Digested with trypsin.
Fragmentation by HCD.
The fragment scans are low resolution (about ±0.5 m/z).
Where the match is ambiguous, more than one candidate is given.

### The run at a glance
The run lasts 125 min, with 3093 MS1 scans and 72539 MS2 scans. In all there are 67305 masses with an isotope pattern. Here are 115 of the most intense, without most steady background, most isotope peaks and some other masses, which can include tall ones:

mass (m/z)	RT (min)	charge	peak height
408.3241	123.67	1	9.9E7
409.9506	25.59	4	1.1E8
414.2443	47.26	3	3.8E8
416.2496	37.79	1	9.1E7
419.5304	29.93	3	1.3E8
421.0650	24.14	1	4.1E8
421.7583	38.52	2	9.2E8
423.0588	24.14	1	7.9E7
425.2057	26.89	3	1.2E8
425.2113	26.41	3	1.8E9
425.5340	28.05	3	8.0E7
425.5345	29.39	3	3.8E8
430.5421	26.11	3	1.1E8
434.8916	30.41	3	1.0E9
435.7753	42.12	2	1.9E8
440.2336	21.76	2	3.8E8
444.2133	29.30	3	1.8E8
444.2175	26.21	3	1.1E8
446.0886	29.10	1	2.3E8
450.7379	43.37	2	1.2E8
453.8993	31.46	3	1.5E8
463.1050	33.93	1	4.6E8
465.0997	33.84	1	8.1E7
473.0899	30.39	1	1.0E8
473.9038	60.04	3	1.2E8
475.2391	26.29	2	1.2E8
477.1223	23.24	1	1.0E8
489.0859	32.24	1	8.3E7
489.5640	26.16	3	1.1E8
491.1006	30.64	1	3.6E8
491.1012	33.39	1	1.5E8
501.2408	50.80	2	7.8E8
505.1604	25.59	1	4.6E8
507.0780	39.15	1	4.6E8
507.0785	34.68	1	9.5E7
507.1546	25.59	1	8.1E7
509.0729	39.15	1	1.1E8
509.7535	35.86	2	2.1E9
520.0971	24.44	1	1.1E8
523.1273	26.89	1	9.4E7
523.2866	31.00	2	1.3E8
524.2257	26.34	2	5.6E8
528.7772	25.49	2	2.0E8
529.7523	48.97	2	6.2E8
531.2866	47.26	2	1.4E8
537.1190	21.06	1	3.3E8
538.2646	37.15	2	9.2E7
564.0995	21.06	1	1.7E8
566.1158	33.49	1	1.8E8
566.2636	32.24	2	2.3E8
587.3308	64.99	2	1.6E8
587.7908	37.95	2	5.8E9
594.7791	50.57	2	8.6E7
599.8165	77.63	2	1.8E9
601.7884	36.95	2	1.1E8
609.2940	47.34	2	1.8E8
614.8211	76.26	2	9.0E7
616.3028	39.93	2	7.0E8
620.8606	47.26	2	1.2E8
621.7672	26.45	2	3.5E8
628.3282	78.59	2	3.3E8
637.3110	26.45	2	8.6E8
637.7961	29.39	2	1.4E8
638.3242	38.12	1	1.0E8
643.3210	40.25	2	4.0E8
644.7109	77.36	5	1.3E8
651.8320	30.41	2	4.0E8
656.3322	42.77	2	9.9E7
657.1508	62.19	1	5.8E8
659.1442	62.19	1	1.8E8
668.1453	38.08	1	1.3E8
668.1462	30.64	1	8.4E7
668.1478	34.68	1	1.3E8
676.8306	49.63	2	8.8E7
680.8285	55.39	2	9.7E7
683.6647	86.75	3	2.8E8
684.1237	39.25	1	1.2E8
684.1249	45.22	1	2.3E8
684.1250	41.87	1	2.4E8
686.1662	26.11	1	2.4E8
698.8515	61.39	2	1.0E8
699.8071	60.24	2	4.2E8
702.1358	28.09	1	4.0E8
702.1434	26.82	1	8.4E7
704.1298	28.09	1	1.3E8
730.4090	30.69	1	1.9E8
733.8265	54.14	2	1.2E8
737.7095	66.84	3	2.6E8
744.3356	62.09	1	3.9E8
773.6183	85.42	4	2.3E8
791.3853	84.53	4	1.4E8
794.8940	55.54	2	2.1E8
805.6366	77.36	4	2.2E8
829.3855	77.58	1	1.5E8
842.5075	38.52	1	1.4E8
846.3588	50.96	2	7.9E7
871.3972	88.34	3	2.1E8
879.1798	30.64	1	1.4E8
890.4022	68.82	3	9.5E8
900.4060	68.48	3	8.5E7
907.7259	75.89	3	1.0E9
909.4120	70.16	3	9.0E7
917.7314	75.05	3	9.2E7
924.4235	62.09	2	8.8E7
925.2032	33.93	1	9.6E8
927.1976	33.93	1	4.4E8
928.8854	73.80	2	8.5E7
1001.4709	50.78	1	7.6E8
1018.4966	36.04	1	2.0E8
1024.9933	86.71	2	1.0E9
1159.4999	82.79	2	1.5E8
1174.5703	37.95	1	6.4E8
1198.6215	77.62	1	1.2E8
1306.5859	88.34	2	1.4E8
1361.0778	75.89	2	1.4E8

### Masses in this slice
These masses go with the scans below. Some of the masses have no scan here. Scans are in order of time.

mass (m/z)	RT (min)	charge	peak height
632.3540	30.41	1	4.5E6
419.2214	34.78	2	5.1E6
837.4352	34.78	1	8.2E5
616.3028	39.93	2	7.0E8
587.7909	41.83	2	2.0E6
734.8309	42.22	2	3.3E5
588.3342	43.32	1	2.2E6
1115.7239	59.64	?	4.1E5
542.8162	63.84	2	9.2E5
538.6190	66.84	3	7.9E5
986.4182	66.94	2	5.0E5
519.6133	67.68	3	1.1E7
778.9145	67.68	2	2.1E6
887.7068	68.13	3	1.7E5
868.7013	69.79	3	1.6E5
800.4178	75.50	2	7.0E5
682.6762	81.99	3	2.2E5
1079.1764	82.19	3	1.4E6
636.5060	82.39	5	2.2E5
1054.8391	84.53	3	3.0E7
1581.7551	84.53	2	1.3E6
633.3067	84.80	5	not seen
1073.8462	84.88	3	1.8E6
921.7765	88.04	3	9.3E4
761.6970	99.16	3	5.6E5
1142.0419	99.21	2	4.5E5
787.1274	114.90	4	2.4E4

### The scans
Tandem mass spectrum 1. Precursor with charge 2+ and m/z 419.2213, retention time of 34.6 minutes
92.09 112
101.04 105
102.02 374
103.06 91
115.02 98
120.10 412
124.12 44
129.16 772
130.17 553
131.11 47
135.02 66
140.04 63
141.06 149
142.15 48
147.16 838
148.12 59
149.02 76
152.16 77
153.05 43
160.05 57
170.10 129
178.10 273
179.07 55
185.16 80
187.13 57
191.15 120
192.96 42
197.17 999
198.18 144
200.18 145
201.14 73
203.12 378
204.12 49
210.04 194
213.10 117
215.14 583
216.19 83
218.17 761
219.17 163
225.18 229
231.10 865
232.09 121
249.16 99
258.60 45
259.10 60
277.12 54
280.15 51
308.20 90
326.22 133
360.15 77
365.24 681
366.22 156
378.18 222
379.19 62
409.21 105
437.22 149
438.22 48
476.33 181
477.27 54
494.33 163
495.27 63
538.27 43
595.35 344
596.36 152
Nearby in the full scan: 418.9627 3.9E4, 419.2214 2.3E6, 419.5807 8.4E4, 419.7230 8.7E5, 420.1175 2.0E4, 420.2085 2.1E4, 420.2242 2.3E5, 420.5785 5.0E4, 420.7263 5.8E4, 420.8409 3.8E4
Fragment ions: 147.16 y1 +K, 218.17 y2 +A, 365.24 y3 +F, 494.33 y4 +E, 595.35 y5 +T, 129.16 y1-H2O, 200.18 y2-H2O, 225.18 b2-H2O, 326.22 b3-H2O, 102.02 a1, 215.14 a2, 120.10 imm(F), 366.22 y3 isotope, 495.27 y4 isotope, 596.36 y5 isotope
Possible peptides: {"ELTEFAK": "very likely, 95%"}

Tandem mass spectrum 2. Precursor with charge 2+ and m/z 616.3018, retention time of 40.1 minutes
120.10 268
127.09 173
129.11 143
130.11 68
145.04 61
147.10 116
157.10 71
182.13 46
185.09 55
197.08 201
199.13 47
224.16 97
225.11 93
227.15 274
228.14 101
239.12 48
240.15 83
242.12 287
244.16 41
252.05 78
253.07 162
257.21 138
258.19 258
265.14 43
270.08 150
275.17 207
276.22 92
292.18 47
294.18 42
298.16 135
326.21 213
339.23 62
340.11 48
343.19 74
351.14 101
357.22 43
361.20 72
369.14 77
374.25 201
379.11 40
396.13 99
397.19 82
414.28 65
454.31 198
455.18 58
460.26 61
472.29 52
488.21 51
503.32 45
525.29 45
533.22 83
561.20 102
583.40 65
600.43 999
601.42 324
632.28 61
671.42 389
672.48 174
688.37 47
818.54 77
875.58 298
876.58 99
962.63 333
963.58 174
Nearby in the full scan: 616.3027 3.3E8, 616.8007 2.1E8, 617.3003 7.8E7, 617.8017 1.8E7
Fragment ions: 147.10 y1 +K, 275.17 y2 +Q, 374.25 y3 +V, 503.32 y4 +E, 600.43 y5 +P, 671.42 y6 +A, 818.54 y7 +F, 875.58 y8 +G, 962.63 y9 +S, 270.08 b2 +[Carbamidomethyl]-DP, 414.28 b4 +SG, 561.20 b5 +F, 632.28 b6 +A, 129.11 y1-H2O, 257.21 y2-H2O, 258.19 y2-NH3, 583.40 y5-NH3, 252.05 b2-H2O, 339.23 b3-H2O, 396.13 b4-H2O, 145.04 a1, 242.12 a2, 533.22 a5, 120.10 imm(F), 601.42 y5 isotope, 672.48 y6 isotope, 876.58 y8 isotope, 963.58 y9 isotope
Possible peptides: {"[Carbamidomethyl]-DPSGFAPEVQK": "toss-up, 55%", "D[Carbamidomethyl]PSGFAPEVQK": "long shot, 10%"}
These differ only in where the modification sits.

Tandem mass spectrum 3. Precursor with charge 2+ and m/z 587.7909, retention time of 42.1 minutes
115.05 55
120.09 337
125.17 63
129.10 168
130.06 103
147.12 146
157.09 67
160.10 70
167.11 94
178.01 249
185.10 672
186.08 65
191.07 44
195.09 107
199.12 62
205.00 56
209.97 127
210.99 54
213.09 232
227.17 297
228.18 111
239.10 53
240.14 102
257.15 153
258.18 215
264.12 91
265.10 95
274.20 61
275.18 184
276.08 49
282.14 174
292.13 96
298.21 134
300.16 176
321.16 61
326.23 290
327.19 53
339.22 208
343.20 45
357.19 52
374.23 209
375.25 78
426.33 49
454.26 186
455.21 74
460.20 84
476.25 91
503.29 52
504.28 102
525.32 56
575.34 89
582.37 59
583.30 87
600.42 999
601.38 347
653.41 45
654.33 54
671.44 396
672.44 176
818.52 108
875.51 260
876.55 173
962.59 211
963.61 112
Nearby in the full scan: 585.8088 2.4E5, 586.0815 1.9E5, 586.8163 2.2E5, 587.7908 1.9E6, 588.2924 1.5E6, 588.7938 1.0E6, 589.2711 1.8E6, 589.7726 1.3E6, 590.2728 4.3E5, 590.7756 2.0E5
Fragment ions: 147.12 y1 +K, 275.18 y2 +Q, 374.23 y3 +V, 503.29 y4 +E, 600.42 y5 +P, 671.44 y6 +A, 818.52 y7 +F, 875.51 y8 +G, 962.59 y9 +S, 213.09 b2 +DP, 300.16 b3 +S, 357.19 b4 +G, 504.28 b5 +F, 575.34 b6 +A, 129.10 y1-H2O, 257.15 y2-H2O, 258.18 y2-NH3, 582.37 y5-H2O, 583.30 y5-NH3, 653.41 y6-H2O, 195.09 b2-H2O, 282.14 b3-H2O, 339.22 b4-H2O, 185.10 a2, 476.25 a5, 120.09 imm(F), 601.38 y5 isotope, 876.55 y8 isotope, 963.61 y9 isotope
Possible peptides: {"DPSGFAPEVQK": "near certain, 99%"}

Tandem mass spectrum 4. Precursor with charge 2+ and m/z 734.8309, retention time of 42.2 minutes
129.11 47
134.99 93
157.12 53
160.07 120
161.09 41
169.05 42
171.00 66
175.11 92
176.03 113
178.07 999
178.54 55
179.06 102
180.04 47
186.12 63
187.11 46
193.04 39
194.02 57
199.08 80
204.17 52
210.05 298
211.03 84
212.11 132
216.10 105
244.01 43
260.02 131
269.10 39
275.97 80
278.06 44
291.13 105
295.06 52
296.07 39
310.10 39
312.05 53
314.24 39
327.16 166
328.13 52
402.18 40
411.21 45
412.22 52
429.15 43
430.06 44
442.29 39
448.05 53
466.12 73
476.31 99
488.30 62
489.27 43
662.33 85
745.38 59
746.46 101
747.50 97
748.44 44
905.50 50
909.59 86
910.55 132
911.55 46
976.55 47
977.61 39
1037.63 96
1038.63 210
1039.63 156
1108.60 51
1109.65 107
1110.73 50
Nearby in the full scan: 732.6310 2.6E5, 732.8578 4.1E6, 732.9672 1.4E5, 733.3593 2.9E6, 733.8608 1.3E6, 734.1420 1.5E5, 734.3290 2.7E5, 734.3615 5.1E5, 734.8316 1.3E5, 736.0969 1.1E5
Fragment ions: none
Possible peptides: no peptide assigned

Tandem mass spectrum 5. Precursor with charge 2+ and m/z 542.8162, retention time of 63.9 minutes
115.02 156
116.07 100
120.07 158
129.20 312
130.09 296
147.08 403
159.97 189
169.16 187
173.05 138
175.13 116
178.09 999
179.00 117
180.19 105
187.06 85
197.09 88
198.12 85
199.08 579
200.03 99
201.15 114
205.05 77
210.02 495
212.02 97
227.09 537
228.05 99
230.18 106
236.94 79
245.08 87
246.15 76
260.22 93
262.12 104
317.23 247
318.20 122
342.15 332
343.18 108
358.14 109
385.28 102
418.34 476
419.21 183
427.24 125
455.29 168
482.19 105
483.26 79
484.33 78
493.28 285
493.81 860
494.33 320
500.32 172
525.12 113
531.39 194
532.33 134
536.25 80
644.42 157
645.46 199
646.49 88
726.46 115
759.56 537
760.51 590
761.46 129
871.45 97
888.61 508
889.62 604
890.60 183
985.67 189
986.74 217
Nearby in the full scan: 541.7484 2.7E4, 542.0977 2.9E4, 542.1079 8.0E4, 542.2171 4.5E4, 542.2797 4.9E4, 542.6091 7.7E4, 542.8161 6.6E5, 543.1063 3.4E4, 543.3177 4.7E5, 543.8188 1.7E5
Fragment ions: 147.08 y1 +K, 260.22 y2 +L, 317.23 y3 +G, 418.34 y4 +T, 531.39 y5 +L, 644.42 y6 +L, 759.56 y7 +D, 888.61 y8 +E, 985.67 y9 +P, 197.09 b2 +VP, 129.20 y1-H2O, 536.25 b5-H2O, 169.16 a2, 419.21 y4 isotope
Possible peptides: {"VPEDLLTGLK": "near certain, 99%"}

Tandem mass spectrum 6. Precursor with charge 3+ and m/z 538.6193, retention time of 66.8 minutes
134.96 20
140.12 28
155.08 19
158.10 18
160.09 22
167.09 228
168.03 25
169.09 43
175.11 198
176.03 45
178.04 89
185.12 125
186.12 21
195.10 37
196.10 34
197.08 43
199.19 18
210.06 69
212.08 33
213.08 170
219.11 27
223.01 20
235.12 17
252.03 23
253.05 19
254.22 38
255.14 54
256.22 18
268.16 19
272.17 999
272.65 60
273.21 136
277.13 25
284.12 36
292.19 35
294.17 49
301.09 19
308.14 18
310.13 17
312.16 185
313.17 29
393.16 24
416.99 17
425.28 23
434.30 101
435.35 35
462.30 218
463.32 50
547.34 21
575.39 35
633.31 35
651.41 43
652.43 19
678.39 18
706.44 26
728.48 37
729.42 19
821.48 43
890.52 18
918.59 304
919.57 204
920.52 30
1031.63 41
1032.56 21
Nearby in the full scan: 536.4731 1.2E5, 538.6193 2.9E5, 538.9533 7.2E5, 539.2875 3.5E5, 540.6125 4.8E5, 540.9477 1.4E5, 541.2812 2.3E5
Fragment ions: 175.11 y1 +R, 272.17 y2 +P, 728.48 y6, 213.08 b2 +DP, 312.16 b3 +V, 425.28 b4 +I, 254.22 y2-H2O, 255.14 y2-NH3, 195.10 b2-H2O, 294.17 b3-H2O, 185.12 a2, 284.12 a3, 729.42 y6 isotope
Possible peptides: {"DPVIPGIH[Carbamidomethyl]PFPDPR": "toss-up, 55%", "DPVIPGIHPFPD[Carbamidomethyl]PR": "long shot, 15%"}
These differ only in where the modification sits.

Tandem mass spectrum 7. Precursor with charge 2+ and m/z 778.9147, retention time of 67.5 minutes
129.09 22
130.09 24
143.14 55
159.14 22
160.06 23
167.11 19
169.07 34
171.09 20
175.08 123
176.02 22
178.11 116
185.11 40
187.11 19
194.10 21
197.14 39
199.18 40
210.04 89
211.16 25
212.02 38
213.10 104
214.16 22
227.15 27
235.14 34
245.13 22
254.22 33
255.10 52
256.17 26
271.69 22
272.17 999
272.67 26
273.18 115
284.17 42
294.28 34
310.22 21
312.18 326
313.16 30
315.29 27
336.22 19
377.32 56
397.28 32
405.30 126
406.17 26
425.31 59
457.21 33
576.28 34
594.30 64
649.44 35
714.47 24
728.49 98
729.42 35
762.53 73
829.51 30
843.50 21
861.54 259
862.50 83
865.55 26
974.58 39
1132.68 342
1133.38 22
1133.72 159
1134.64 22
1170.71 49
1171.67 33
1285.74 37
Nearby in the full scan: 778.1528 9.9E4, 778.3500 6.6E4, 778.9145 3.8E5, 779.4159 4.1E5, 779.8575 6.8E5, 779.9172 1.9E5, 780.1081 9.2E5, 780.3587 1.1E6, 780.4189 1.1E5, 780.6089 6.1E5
Fragment ions: 175.08 y1 +R, 272.17 y2 +P, 728.49 y6, 865.55 y7 +H, 1132.68 y10 +PGI, 213.10 b2 +DP, 312.18 b3 +V, 425.31 b4 +I, 829.51 b8, 1170.71 b11 +PFP, 1285.74 b12 +D, 254.22 y2-H2O, 255.10 y2-NH3, 294.28 b3-H2O, 185.11 a2, 284.17 a3, 397.28 a4, 729.42 y6 isotope, 1171.67 b11 isotope
Possible peptides: {"DPVIPGIHPFPDPR": "near certain, 99%"}

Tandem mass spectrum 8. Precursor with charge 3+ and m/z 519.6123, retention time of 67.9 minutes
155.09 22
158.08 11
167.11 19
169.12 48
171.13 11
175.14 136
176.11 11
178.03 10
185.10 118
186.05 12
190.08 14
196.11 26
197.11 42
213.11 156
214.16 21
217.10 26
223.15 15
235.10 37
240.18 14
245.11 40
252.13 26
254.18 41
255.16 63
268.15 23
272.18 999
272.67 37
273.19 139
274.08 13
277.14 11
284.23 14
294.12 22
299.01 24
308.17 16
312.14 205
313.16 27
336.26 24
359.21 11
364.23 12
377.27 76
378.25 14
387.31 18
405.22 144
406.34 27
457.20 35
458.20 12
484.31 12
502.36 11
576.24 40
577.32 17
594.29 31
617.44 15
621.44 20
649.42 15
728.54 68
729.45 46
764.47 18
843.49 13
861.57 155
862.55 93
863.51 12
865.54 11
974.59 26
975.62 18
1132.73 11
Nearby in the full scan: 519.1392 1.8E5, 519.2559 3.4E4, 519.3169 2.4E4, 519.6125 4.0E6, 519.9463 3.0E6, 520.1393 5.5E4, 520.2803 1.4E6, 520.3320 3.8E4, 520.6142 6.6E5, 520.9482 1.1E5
The same neutral mass as scan 7, in a different charge state and at about the same time. Recurring here: that scan's b2, b3, y1 and y2.
Fragment ions: 175.14 y1 +R, 272.18 y2 +P, 213.11 b2 +DP, 312.14 b3 +V, 254.18 y2-H2O, 255.16 y2-NH3, 294.12 b3-H2O, 185.10 a2
Possible peptides: {"DPVIPGIHPFPDPR": "near certain, 99%"}

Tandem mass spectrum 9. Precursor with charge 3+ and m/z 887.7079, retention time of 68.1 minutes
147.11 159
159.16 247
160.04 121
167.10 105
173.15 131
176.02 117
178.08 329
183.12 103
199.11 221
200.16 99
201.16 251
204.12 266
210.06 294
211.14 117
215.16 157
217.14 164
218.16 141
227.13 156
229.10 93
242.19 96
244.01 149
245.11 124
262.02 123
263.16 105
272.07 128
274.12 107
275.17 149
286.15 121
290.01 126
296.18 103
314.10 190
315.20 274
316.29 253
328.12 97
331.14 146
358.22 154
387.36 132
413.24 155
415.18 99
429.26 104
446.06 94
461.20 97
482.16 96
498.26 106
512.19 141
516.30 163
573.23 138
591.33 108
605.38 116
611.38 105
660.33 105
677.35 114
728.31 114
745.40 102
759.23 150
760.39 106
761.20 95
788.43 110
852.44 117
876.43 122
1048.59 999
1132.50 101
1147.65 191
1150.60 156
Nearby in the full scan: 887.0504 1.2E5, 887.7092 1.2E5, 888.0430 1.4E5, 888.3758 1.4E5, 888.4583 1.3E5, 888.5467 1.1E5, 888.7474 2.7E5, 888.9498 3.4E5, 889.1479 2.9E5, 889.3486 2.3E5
Fragment ions: 147.11 y1 +K, 218.16 y2 +A, 677.35 y5 +E[Carbamidomethyl]C[Carbamidomethyl]I, 1150.60 y9, 611.38 y10^2 +A, 1048.59 y18^2, 274.12 b2 +WS, 201.16 y2-NH3, 660.33 y5-NH3, 1132.50 y9-H2O, 331.14 b3 or y3
Possible peptides: {"WSGFSDGAIEC[Carbamidomethyl]ETAENTEE[Carbamidomethyl]C[Carbamidomethyl]IAK": "long shot, 35%"}

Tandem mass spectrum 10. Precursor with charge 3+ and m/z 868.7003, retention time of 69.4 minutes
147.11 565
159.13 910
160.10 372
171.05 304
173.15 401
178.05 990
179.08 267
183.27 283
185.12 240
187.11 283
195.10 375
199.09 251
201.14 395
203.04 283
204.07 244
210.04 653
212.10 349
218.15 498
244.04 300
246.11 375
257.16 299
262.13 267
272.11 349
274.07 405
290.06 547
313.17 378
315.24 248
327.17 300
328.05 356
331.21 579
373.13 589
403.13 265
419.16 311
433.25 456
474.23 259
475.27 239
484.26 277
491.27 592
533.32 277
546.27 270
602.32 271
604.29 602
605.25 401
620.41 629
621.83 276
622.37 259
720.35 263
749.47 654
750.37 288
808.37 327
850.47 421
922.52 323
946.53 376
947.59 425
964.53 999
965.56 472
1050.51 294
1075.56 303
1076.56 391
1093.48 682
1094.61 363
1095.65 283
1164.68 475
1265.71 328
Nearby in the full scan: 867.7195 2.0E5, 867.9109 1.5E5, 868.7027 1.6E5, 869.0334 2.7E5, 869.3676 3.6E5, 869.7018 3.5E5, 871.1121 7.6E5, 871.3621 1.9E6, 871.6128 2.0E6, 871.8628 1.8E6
Fragment ions: 147.11 y1 +K, 218.15 y2 +A, 491.27 y4 +C[Carbamidomethyl]I, 620.41 y5 +E, 749.47 y6 +E, 850.47 y7 +T, 964.53 y8 +N, 1093.48 y9 +E, 1164.68 y10 +A, 1265.71 y11 +T, 274.07 b2 +WS, 808.37 b8, 1050.51 b10 +IE, 474.23 y4-NH3, 602.32 y5-H2O, 257.16 b2-NH3, 246.11 a2 or y4^2, 313.17 b3-H2O or y3-H2O, 331.21 b3 or y3, 159.13 imm(W), 750.37 y6 isotope, 965.56 y8 isotope, 1094.61 y9 isotope
Possible peptides: {"WSGFSDGAIEC[Carbamidomethyl]ETAENTEEC[Carbamidomethyl]IAK": "near certain, 99%"}

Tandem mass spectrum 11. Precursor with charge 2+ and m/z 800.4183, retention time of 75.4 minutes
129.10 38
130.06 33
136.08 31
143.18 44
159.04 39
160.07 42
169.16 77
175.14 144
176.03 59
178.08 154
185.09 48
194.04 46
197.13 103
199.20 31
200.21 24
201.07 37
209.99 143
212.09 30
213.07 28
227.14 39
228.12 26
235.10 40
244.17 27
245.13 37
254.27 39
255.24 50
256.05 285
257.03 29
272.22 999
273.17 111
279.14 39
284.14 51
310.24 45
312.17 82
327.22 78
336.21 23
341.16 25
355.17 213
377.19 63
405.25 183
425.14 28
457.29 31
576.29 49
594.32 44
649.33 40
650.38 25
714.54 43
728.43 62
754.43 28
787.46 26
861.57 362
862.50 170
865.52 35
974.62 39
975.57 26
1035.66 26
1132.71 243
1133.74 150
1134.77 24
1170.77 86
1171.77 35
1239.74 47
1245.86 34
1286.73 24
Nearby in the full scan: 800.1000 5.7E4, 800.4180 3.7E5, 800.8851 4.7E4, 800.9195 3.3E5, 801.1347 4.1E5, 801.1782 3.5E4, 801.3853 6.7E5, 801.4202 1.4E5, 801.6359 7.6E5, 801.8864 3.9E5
Against scan 8, the neutral mass is about 43.01 Da heavier. Recurring here: scan 8's y1 and y2. Shifted by that mass: that scan's b2 to 256.05, b3 to 355.17.
Fragment ions: 175.14 y1 +R, 272.22 y2 +P, 728.43 y6, 865.52 y7 +H, 1035.66 y9 +GI, 1132.71 y10 +P, 159.04 b1 +[Carbamyl]-D, 256.05 b2 +P, 355.17 b3 +V, 254.27 y2-H2O, 255.24 y2-NH3, 327.22 a3, 594.32 a6, 1133.74 y10 isotope
Possible peptides: {"[Carbamyl]-DPVIPGIHPFPDPR": "very likely, 90%"}

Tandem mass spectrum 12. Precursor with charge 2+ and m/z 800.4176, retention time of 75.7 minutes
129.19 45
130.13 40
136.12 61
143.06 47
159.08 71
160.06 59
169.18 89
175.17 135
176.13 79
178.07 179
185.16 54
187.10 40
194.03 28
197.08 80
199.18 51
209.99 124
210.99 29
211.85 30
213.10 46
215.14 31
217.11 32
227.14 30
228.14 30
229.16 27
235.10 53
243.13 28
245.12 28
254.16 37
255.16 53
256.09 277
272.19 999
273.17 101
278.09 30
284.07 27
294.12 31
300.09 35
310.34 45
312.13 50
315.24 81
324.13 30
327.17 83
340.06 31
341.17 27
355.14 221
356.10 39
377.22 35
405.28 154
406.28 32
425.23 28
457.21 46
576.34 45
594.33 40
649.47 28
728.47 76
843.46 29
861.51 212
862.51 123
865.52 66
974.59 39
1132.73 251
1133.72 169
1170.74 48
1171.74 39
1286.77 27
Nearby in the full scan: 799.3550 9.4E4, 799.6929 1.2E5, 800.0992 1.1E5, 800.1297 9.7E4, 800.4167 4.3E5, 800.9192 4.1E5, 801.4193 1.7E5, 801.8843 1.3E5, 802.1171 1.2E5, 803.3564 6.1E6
Same precursor as scan 11 and at about the same time. The peaks in common include scan 11's b1, b2, b3, y1, y2, y6, y7 and y10.
Fragment ions: 175.17 y1 +R, 272.19 y2 +P, 728.47 y6, 865.52 y7 +H, 1132.73 y10 +PGI, 159.08 b1 +[Carbamyl]-D, 256.09 b2 +P, 355.14 b3 +V, 254.16 y2-H2O, 255.16 y2-NH3, 228.14 a2, 327.17 a3, 594.33 a6, 356.10 b3 isotope, 1133.72 y10 isotope
Possible peptides: {"[Carbamyl]-DPVIPGIHPFPDPR": "very likely, 90%"}

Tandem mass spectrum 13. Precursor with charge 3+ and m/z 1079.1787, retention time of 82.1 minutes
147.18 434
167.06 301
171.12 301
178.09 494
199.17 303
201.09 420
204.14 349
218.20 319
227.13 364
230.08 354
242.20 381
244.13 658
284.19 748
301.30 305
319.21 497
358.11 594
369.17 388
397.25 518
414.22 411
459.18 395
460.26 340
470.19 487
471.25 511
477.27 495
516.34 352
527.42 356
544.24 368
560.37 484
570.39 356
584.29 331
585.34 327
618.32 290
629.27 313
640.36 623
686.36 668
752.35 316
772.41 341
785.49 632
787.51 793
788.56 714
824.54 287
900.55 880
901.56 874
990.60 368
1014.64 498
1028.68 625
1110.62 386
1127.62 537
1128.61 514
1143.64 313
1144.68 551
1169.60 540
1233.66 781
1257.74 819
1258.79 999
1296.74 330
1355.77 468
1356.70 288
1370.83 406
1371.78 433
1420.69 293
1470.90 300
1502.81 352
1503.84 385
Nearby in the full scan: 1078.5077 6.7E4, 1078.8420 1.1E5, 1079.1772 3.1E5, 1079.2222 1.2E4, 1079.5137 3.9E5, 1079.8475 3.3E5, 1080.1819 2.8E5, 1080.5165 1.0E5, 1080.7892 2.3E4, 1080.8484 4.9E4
Fragment ions: 147.18 y1 +K, 218.20 y2 +A, 319.21 y3 +T, 477.27 y5 +SA, 1233.66 y11, 244.13 b2 +KD, 171.12 b3^2 +P, 470.19 b4 +E, 527.42 b5 +G, 640.36 b6 +L, 787.51 b7 +F, 900.55 b8 +L, 1028.68 b9 +Q, 1143.64 b10 +D, 1257.74 b11 +N, 1370.83 b12 +I
Possible peptides: {"KDPEGLFLQDNIVAEFSVDENGH[Carbamidomethyl]M[Oxidation]SATAK": "toss-up, 45%", "KDPEGLFLQDNIVAEFSVDE[Carbamidomethyl]NGHM[Oxidation]SATAK": "long shot, 10%", "KDPEGLFLQDNIVAEFSVD[Carbamidomethyl]ENGHM[Oxidation]SATAK": "long shot, 10%"}
These differ only in where the modification sits.

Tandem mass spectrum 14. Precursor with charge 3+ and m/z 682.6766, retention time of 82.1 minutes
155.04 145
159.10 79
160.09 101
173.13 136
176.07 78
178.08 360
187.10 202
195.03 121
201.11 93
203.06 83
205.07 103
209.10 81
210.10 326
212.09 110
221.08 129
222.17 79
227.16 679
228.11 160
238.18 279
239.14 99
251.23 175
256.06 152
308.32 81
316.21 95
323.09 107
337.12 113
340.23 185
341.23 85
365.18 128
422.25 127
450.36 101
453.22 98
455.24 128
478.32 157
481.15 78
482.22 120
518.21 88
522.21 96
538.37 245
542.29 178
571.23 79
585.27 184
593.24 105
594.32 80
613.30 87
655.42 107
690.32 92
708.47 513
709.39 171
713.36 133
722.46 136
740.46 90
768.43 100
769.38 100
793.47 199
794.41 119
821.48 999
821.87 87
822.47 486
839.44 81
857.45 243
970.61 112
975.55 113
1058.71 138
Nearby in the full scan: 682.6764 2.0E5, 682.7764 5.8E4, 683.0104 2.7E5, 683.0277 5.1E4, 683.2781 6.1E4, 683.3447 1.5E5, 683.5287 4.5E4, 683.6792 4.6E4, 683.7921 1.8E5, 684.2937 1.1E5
Fragment ions: 227.16 y2 +HA, 340.23 y3 +L, 455.24 y4 +D, 542.29 y5 +S, 655.42 y6 +L, 857.45 y8 +SD, 970.61 y9 +L, 613.30 y12^2 +PGT, 365.18 b4, 478.32 b5 +L, 708.47 b7 +DD, 821.48 b8 +L, 975.55 b10 +PG, 209.10 y2-H2O, 839.44 y8-H2O, 690.32 b7-H2O, 450.36 a5, 793.47 a8, 210.10 b3-H2O or y2-NH3, 709.39 b7 isotope
Possible peptides: {"AVGHLDDLPGTLSDLSDLHA": "near certain, 99%"}

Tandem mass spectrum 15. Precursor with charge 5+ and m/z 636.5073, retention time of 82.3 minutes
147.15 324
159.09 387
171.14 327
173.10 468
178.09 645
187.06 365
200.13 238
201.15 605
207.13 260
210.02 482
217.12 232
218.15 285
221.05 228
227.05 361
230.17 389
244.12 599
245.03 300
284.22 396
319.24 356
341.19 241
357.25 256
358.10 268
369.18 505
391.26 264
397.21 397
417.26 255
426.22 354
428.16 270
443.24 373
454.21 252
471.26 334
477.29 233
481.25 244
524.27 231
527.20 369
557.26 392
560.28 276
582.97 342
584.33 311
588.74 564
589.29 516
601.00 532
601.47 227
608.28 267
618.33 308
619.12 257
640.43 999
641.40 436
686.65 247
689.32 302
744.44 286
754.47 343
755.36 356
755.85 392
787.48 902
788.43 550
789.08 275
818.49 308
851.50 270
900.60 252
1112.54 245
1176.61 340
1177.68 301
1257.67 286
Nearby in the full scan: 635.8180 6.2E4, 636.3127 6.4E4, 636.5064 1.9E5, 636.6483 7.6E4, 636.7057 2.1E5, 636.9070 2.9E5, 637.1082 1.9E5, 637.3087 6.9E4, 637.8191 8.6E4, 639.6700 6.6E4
Fragment ions: 147.15 y1 +K, 218.15 y2 +A, 319.24 y3 +T, 477.29 y5 +SA, 818.49 y8 +GHM[Oxidation], 1176.61 y11 +DEN, 588.74 y11^2, 755.36 y14^2 +FSV, 244.12 b2 +KD, 341.19 b3 +P, 171.14 b3^2, 527.20 b5 +EG, 640.43 b6 +L, 787.48 b7 +F, 900.60 b8 +L, 1257.67 b11 +QDN, 200.13 y2-H2O, 744.44 y7-NH3, 641.40 b6 isotope, 788.43 b7 isotope, 1177.68 y11 isotope
Possible peptides: {"KDPEGLFLQDNIVAEFSVDENGHM[Oxidation]SATAK": "very likely, 90%", "KDPEGLFLQDNIVAEFSVDENGH[Oxidation]MSATAK": "long shot, 5%"}
These differ only in where the modification sits.

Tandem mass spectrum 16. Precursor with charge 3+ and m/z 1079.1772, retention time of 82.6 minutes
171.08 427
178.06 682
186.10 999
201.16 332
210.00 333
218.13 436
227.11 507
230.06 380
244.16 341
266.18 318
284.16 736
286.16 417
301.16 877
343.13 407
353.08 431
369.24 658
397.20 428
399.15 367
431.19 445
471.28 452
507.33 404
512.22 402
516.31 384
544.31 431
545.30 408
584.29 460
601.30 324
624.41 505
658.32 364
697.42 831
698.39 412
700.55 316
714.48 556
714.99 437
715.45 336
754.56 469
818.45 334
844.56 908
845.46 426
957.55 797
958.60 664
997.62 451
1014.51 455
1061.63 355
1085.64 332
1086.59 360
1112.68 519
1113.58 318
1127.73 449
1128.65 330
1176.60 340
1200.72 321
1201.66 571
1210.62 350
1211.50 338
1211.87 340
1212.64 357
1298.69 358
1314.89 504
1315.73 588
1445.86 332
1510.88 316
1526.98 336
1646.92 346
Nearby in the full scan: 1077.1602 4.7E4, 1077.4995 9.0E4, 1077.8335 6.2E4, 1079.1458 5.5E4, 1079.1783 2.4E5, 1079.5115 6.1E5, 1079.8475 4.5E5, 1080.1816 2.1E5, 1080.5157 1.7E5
Compared with scan 15, the neutral mass is about 57.01 Da heavier. Recurring here: that scan's y2, y8 and y11. Moved by the same mass: scan 15's b2 to 301.16, b5 to 584.29, b6 to 697.42, b7 to 844.56, b8 to 957.55.
Fragment ions: 218.13 y2 +AK, 624.41 y6, 818.45 y8 +GH, 1061.63 y10 +EN, 1176.60 y11 +D, 186.10 b1 +[Carbamidomethyl]-K, 301.16 b2 +D, 584.29 b5 +PEG, 697.42 b6 +L, 844.56 b7 +F, 957.55 b8 +L, 1085.64 b9 +Q, 1200.72 b10 +D, 714.48 b12^2 +NI, 1526.98 b13 +V, 698.39 b6 isotope, 845.46 b7 isotope
Possible peptides: {"[Carbamidomethyl]-KDPEGLFLQDNIVAEFSVDENGHM[Oxidation]SATAK": "toss-up, 50%", "KDPE[Carbamidomethyl]GLFLQDNIVAEFSVDENGHM[Oxidation]SATAK": "long shot, 10%", "K[Carbamidomethyl]DPEGLFLQDNIVAEFSVDENGHM[Oxidation]SATAK": "long shot, 5%"}
These differ only in where the modification sits.

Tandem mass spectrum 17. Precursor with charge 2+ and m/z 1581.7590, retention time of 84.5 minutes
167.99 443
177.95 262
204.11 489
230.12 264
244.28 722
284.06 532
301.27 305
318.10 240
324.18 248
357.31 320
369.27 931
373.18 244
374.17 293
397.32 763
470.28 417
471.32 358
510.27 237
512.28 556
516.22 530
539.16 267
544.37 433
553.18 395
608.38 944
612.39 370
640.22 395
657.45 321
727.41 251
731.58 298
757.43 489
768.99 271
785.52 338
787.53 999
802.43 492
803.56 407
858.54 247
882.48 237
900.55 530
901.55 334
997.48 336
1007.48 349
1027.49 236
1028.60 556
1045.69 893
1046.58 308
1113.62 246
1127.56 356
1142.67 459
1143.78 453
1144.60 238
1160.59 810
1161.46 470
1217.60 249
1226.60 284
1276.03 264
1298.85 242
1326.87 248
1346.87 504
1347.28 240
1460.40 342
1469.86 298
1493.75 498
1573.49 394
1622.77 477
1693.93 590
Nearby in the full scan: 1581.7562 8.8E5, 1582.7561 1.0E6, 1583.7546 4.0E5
Compared with scan 15, the neutral mass is about 16.00 Da lighter. The peaks in common include scan 15's b2, b7 and b8. Shifted by that mass: scan 15's y8 to 802.43, y11 to 1160.59.
Fragment ions: 608.38 y6, 802.43 y8 +GH, 1045.69 y10 +EN, 1160.59 y11 +D, 1493.75 y14 +FSV, 1622.77 y15 +E, 1693.93 y16 +A, 1347.28 y25^2, 1460.40 y27^2 +PE, 244.28 b2 +KD, 470.28 b4 +PE, 787.53 b7 +GLF, 900.55 b8 +L, 1028.60 b9 +Q, 1469.86 b13, 727.41 y7-H2O, 1027.49 y10-H2O, 324.18 b3-NH3, 510.27 b5-NH3, 882.48 b8-H2O, 612.39 a6, 901.55 b8 isotope, 1046.58 y10 isotope, 1161.46 y11 isotope
Possible peptides: {"KDPEGLFLQDNIVAEFSVDENGHMSATAK": "near certain, 98%"}

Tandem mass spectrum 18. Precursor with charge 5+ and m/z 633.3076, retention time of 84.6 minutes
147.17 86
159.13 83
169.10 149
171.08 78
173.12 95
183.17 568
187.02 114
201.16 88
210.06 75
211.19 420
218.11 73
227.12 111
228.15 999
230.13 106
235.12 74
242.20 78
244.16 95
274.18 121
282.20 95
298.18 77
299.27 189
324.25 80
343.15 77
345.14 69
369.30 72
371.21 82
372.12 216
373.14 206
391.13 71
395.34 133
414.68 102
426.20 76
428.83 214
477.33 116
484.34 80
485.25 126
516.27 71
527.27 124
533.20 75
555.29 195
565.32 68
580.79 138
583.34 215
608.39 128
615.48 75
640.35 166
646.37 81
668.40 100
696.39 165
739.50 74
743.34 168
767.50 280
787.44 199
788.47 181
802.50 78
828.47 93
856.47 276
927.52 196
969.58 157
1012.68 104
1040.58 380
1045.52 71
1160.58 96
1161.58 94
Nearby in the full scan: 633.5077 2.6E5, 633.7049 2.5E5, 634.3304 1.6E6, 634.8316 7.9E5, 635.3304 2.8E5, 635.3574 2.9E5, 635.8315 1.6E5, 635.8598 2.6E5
The same neutral mass as scan 17, in a different charge state and at about the same time. The peaks in common include scan 17's b2, b7, y6, y8, y10 and y11.
Fragment ions: 147.17 y1 +K, 218.11 y2 +A, 477.33 y5 +SAT, 608.39 y6 +M, 802.50 y8 +GH, 1045.52 y10 +EN, 1160.58 y11 +D, 580.79 y11^2, 565.32 y16^3, 244.16 b2 +KD, 171.08 b3^2 +P, 527.27 b5 +EG, 640.35 b6 +L, 787.44 b7 +F, 201.16 y2-NH3, 227.12 b2-NH3, 324.25 b3-NH3
Possible peptides: {"KDPEGLFLQDNIVAEFSVDENGHMSATAK": "near certain, 99%"}

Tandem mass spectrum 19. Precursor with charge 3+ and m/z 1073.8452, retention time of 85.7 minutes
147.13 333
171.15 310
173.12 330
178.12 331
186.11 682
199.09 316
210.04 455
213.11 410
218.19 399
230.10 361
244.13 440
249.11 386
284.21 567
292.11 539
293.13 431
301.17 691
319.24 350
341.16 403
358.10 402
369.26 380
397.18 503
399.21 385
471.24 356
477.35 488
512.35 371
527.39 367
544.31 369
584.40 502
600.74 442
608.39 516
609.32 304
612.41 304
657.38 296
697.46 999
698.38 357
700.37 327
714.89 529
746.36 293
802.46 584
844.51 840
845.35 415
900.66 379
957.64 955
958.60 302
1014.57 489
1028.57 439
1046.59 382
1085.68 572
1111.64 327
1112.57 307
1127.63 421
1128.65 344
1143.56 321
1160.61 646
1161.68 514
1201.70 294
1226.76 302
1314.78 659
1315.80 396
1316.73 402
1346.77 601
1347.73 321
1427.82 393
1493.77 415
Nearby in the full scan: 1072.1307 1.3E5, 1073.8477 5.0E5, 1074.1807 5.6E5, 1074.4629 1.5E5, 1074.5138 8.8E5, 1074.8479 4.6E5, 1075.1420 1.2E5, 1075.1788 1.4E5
Compared with scan 17, the neutral mass is about 57.01 Da heavier. The peaks in common include scan 17's y6, y8, y11 and y14. Moved by the same mass: that scan's b2 to 301.17, b4 to 527.39, b7 to 844.51, b8 to 957.64, b9 to 1085.68.
Fragment ions: 147.13 y1 +K, 218.19 y2 +A, 319.24 y3 +T, 477.35 y5 +SA, 608.39 y6 +M, 802.46 y8 +GH, 1160.61 y11 +DEN, 1346.77 y13 +SV, 1493.77 y14 +F, 301.17 b2 +[Carbamidomethyl]-KD, 527.39 b4 +PE, 584.40 b5 +G, 697.46 b6 +L, 844.51 b7 +F, 957.64 b8 +L, 1085.68 b9 +Q, 1314.78 b11 +DN, 657.38 b11^2, 1427.82 b12 +I, 698.38 b6 isotope, 845.35 b7 isotope, 958.60 b8 isotope, 1161.68 y11 isotope, 1315.80 b11 isotope, 1347.73 y13 isotope
Possible peptides: {"[Carbamidomethyl]-KDPEGLFLQDNIVAEFSVDENGHMSATAK": "likely, 75%", "K[Carbamidomethyl]DPEGLFLQDNIVAEFSVDENGHMSATAK": "long shot, 5%"}
These differ only in where the modification sits.

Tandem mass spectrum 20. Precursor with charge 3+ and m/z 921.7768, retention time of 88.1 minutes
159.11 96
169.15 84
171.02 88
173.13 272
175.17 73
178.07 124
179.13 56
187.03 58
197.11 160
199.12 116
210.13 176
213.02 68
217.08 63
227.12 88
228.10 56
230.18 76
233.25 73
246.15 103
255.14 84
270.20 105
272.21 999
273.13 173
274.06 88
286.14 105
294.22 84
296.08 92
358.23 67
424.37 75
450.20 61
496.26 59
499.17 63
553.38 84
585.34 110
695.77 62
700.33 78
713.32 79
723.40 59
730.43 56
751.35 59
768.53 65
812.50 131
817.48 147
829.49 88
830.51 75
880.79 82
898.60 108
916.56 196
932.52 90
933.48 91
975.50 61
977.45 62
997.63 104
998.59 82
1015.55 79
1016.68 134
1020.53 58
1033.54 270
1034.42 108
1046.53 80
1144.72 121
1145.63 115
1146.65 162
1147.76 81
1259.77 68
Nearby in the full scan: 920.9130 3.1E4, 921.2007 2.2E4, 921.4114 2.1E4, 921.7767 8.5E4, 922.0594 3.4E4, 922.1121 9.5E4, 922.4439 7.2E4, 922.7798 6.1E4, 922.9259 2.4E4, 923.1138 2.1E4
Fragment ions: 175.17 y1 +R, 272.21 y2 +P, 730.43 y6, 817.48 y7 +S, 932.52 y8 +D, 1033.54 y9 +T, 1146.65 y10 +I, 1259.77 y11 +I, 197.11 b2 +PV, 424.37 b4 +VQ, 553.38 b5 +E, 700.33 b6 +F, 829.49 b7 +E, 1144.72 b10 +SVE, 255.14 y2-NH3, 585.34 y5-NH3, 713.32 y6-NH3, 812.50 b7-NH3, 898.60 b8-H2O, 997.63 b9-H2O, 169.15 a2, 916.56 b8 or b16^2, 1034.42 y9 isotope, 1147.76 y10 isotope
Possible peptides: {"PVVQEFESVELSC[Carbamidomethyl]IITDSQTNDPR": "near certain, 99%"}

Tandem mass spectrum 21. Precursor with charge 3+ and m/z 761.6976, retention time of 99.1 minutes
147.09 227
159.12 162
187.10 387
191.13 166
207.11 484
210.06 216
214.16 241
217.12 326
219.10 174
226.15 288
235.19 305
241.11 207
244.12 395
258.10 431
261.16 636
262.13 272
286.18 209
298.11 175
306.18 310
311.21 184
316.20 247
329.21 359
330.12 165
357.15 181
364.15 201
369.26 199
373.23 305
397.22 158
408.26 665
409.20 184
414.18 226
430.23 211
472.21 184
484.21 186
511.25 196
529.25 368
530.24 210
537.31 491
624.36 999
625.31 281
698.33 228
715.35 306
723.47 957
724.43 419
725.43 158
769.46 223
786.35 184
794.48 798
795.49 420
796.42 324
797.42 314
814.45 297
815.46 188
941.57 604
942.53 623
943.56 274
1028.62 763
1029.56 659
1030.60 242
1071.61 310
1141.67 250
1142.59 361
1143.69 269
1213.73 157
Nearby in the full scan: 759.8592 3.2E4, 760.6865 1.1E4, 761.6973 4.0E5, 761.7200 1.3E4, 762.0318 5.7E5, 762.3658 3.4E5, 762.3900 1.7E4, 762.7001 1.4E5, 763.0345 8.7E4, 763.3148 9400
Fragment ions: 147.09 y1 +K, 261.16 y2 +N, 408.26 y3 +F, 537.31 y4 +E, 624.36 y5 +S, 723.47 y6 +V, 794.48 y7 +A, 941.57 y8 +F, 1028.62 y9 +S, 1141.67 y10 +L, 187.10 b2 +AD, 286.18 b3 +V, 529.25 b5 +NE, 715.35 b7 +EG, 814.45 b8 +V, 1071.61 b10 +QE, 1142.59 b11 +A, 511.25 b5-H2O, 698.33 b7-NH3, 159.12 a2, 942.53 b9 or y17^2, 409.20 y3 isotope, 625.31 y5 isotope, 724.43 y6 isotope, 795.49 y7 isotope, 815.46 b8 isotope, 1143.69 b11 isotope
Possible peptides: {"ADVNEEGVQEALSFAVSEFNK": "near certain, 99%"}

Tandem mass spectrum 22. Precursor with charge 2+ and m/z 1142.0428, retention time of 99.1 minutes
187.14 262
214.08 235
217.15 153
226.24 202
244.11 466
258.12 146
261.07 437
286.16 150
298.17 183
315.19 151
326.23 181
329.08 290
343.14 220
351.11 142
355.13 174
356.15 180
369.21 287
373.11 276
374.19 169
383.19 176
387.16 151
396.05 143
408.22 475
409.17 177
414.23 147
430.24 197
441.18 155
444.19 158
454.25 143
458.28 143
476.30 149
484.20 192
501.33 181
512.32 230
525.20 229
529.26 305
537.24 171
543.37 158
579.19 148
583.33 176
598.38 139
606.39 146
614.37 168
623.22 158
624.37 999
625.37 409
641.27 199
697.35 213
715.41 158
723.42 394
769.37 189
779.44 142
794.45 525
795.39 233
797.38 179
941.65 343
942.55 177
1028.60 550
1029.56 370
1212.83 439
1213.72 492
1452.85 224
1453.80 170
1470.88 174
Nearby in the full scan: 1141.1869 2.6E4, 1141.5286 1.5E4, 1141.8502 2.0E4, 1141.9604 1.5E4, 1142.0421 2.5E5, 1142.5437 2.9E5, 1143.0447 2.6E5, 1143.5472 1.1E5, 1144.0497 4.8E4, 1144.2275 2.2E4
The same neutral mass as scan 21, in a different charge state and at about the same time. Recurring here: scan 21's y2, y3, y4, y5, y6, y7, y8 and y9.
Fragment ions: 261.07 y2 +NK, 408.22 y3 +F, 537.24 y4 +E, 624.37 y5 +S, 723.42 y6 +V, 794.45 y7 +A, 941.65 y8 +F, 1028.60 y9 +S, 1212.83 y11 +AL, 187.14 b2 +AD, 286.16 b3 +V, 529.26 b5 +NE, 715.41 b7 +EG, 383.19 b4-NH3, 512.32 b5-NH3, 641.27 b6-NH3, 697.35 b7-H2O, 797.38 b8-NH3, 258.12 a3, 501.33 a5, 409.17 y3 isotope, 625.37 y5 isotope, 795.39 y7 isotope, 1029.56 y9 isotope
Possible peptides: {"ADVNEEGVQEALSFAVSEFNK": "near certain, 99%"}

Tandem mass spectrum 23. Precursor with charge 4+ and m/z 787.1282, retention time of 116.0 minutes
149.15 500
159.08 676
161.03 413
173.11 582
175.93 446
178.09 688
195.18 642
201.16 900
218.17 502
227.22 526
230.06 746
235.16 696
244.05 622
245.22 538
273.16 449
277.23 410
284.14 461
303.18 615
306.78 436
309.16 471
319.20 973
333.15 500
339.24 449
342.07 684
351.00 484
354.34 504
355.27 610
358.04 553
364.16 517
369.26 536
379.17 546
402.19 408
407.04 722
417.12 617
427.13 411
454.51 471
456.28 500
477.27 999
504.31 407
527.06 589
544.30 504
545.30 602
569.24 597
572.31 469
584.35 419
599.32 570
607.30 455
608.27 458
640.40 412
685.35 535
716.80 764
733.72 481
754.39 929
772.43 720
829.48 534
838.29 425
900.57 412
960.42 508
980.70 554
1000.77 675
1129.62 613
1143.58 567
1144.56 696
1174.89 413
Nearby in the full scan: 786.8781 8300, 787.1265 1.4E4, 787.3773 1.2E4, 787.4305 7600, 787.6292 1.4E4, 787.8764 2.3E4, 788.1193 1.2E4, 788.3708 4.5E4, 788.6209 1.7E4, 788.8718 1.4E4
Relative to scan 18, this peptide measures about 17.02 Da lighter. Shared peaks include that scan's b2, b5, b6, y2, y5 and y6.
Fragment ions: 218.17 y2 +AK, 319.20 y3 +T, 477.27 y5 +SA, 608.27 y6 +M, 244.05 b2 +KD, 527.06 b5 +PEG, 640.40 b6 +L, 572.31 b10^2 or y11^2, 1143.58 y11 or b10
Possible peptides: {"KDPEGLFLQDNIVAEFSVDEN[Ammonia-loss]GHMSATAK": "toss-up, 50%", "KDPEGLFLQDN[Ammonia-loss]IVAEFSVDENGHMSATAK": "long shot, 15%"}
These differ only in where the modification sits.

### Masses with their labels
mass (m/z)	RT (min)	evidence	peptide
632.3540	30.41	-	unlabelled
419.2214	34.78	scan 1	ELTEFAK
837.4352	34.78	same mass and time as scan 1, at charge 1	ELTEFAK
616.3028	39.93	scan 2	[Carbamidomethyl]-DPSGFAPEVQK (uncertain)
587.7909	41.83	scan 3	DPSGFAPEVQK
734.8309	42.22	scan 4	unlabelled
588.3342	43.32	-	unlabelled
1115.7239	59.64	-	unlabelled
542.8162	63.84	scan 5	VPEDLLTGLK
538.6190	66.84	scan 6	DPVIPGIH[Carbamidomethyl]PFPDPR (uncertain)
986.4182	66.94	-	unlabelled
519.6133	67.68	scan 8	DPVIPGIHPFPDPR
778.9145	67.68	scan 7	DPVIPGIHPFPDPR
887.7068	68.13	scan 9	WSGFSDGAIEC[Carbamidomethyl]ETAENTEE[Carbamidomethyl]C[Carbamidomethyl]IAK (only a guess)
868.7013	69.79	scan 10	WSGFSDGAIEC[Carbamidomethyl]ETAENTEEC[Carbamidomethyl]IAK
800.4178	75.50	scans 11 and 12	[Carbamyl]-DPVIPGIHPFPDPR
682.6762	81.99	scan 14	AVGHLDDLPGTLSDLSDLHA
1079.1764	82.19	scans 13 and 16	[Carbamidomethyl]-KDPEGLFLQDNIVAEFSVDENGHM[Oxidation]SATAK (uncertain)
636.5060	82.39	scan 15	KDPEGLFLQDNIVAEFSVDENGHM[Oxidation]SATAK (site uncertain)
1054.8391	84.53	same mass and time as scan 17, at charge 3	KDPEGLFLQDNIVAEFSVDENGHMSATAK
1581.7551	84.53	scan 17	KDPEGLFLQDNIVAEFSVDENGHMSATAK
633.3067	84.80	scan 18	KDPEGLFLQDNIVAEFSVDENGHMSATAK
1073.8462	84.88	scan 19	[Carbamidomethyl]-KDPEGLFLQDNIVAEFSVDENGHMSATAK (site uncertain)
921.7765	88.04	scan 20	PVVQEFESVELSC[Carbamidomethyl]IITDSQTNDPR
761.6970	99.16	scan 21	ADVNEEGVQEALSFAVSEFNK
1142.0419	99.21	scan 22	ADVNEEGVQEALSFAVSEFNK
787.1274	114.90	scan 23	KDPEGLFLQDNIVAEFSVDEN[Ammonia-loss]GHMSATAK (uncertain)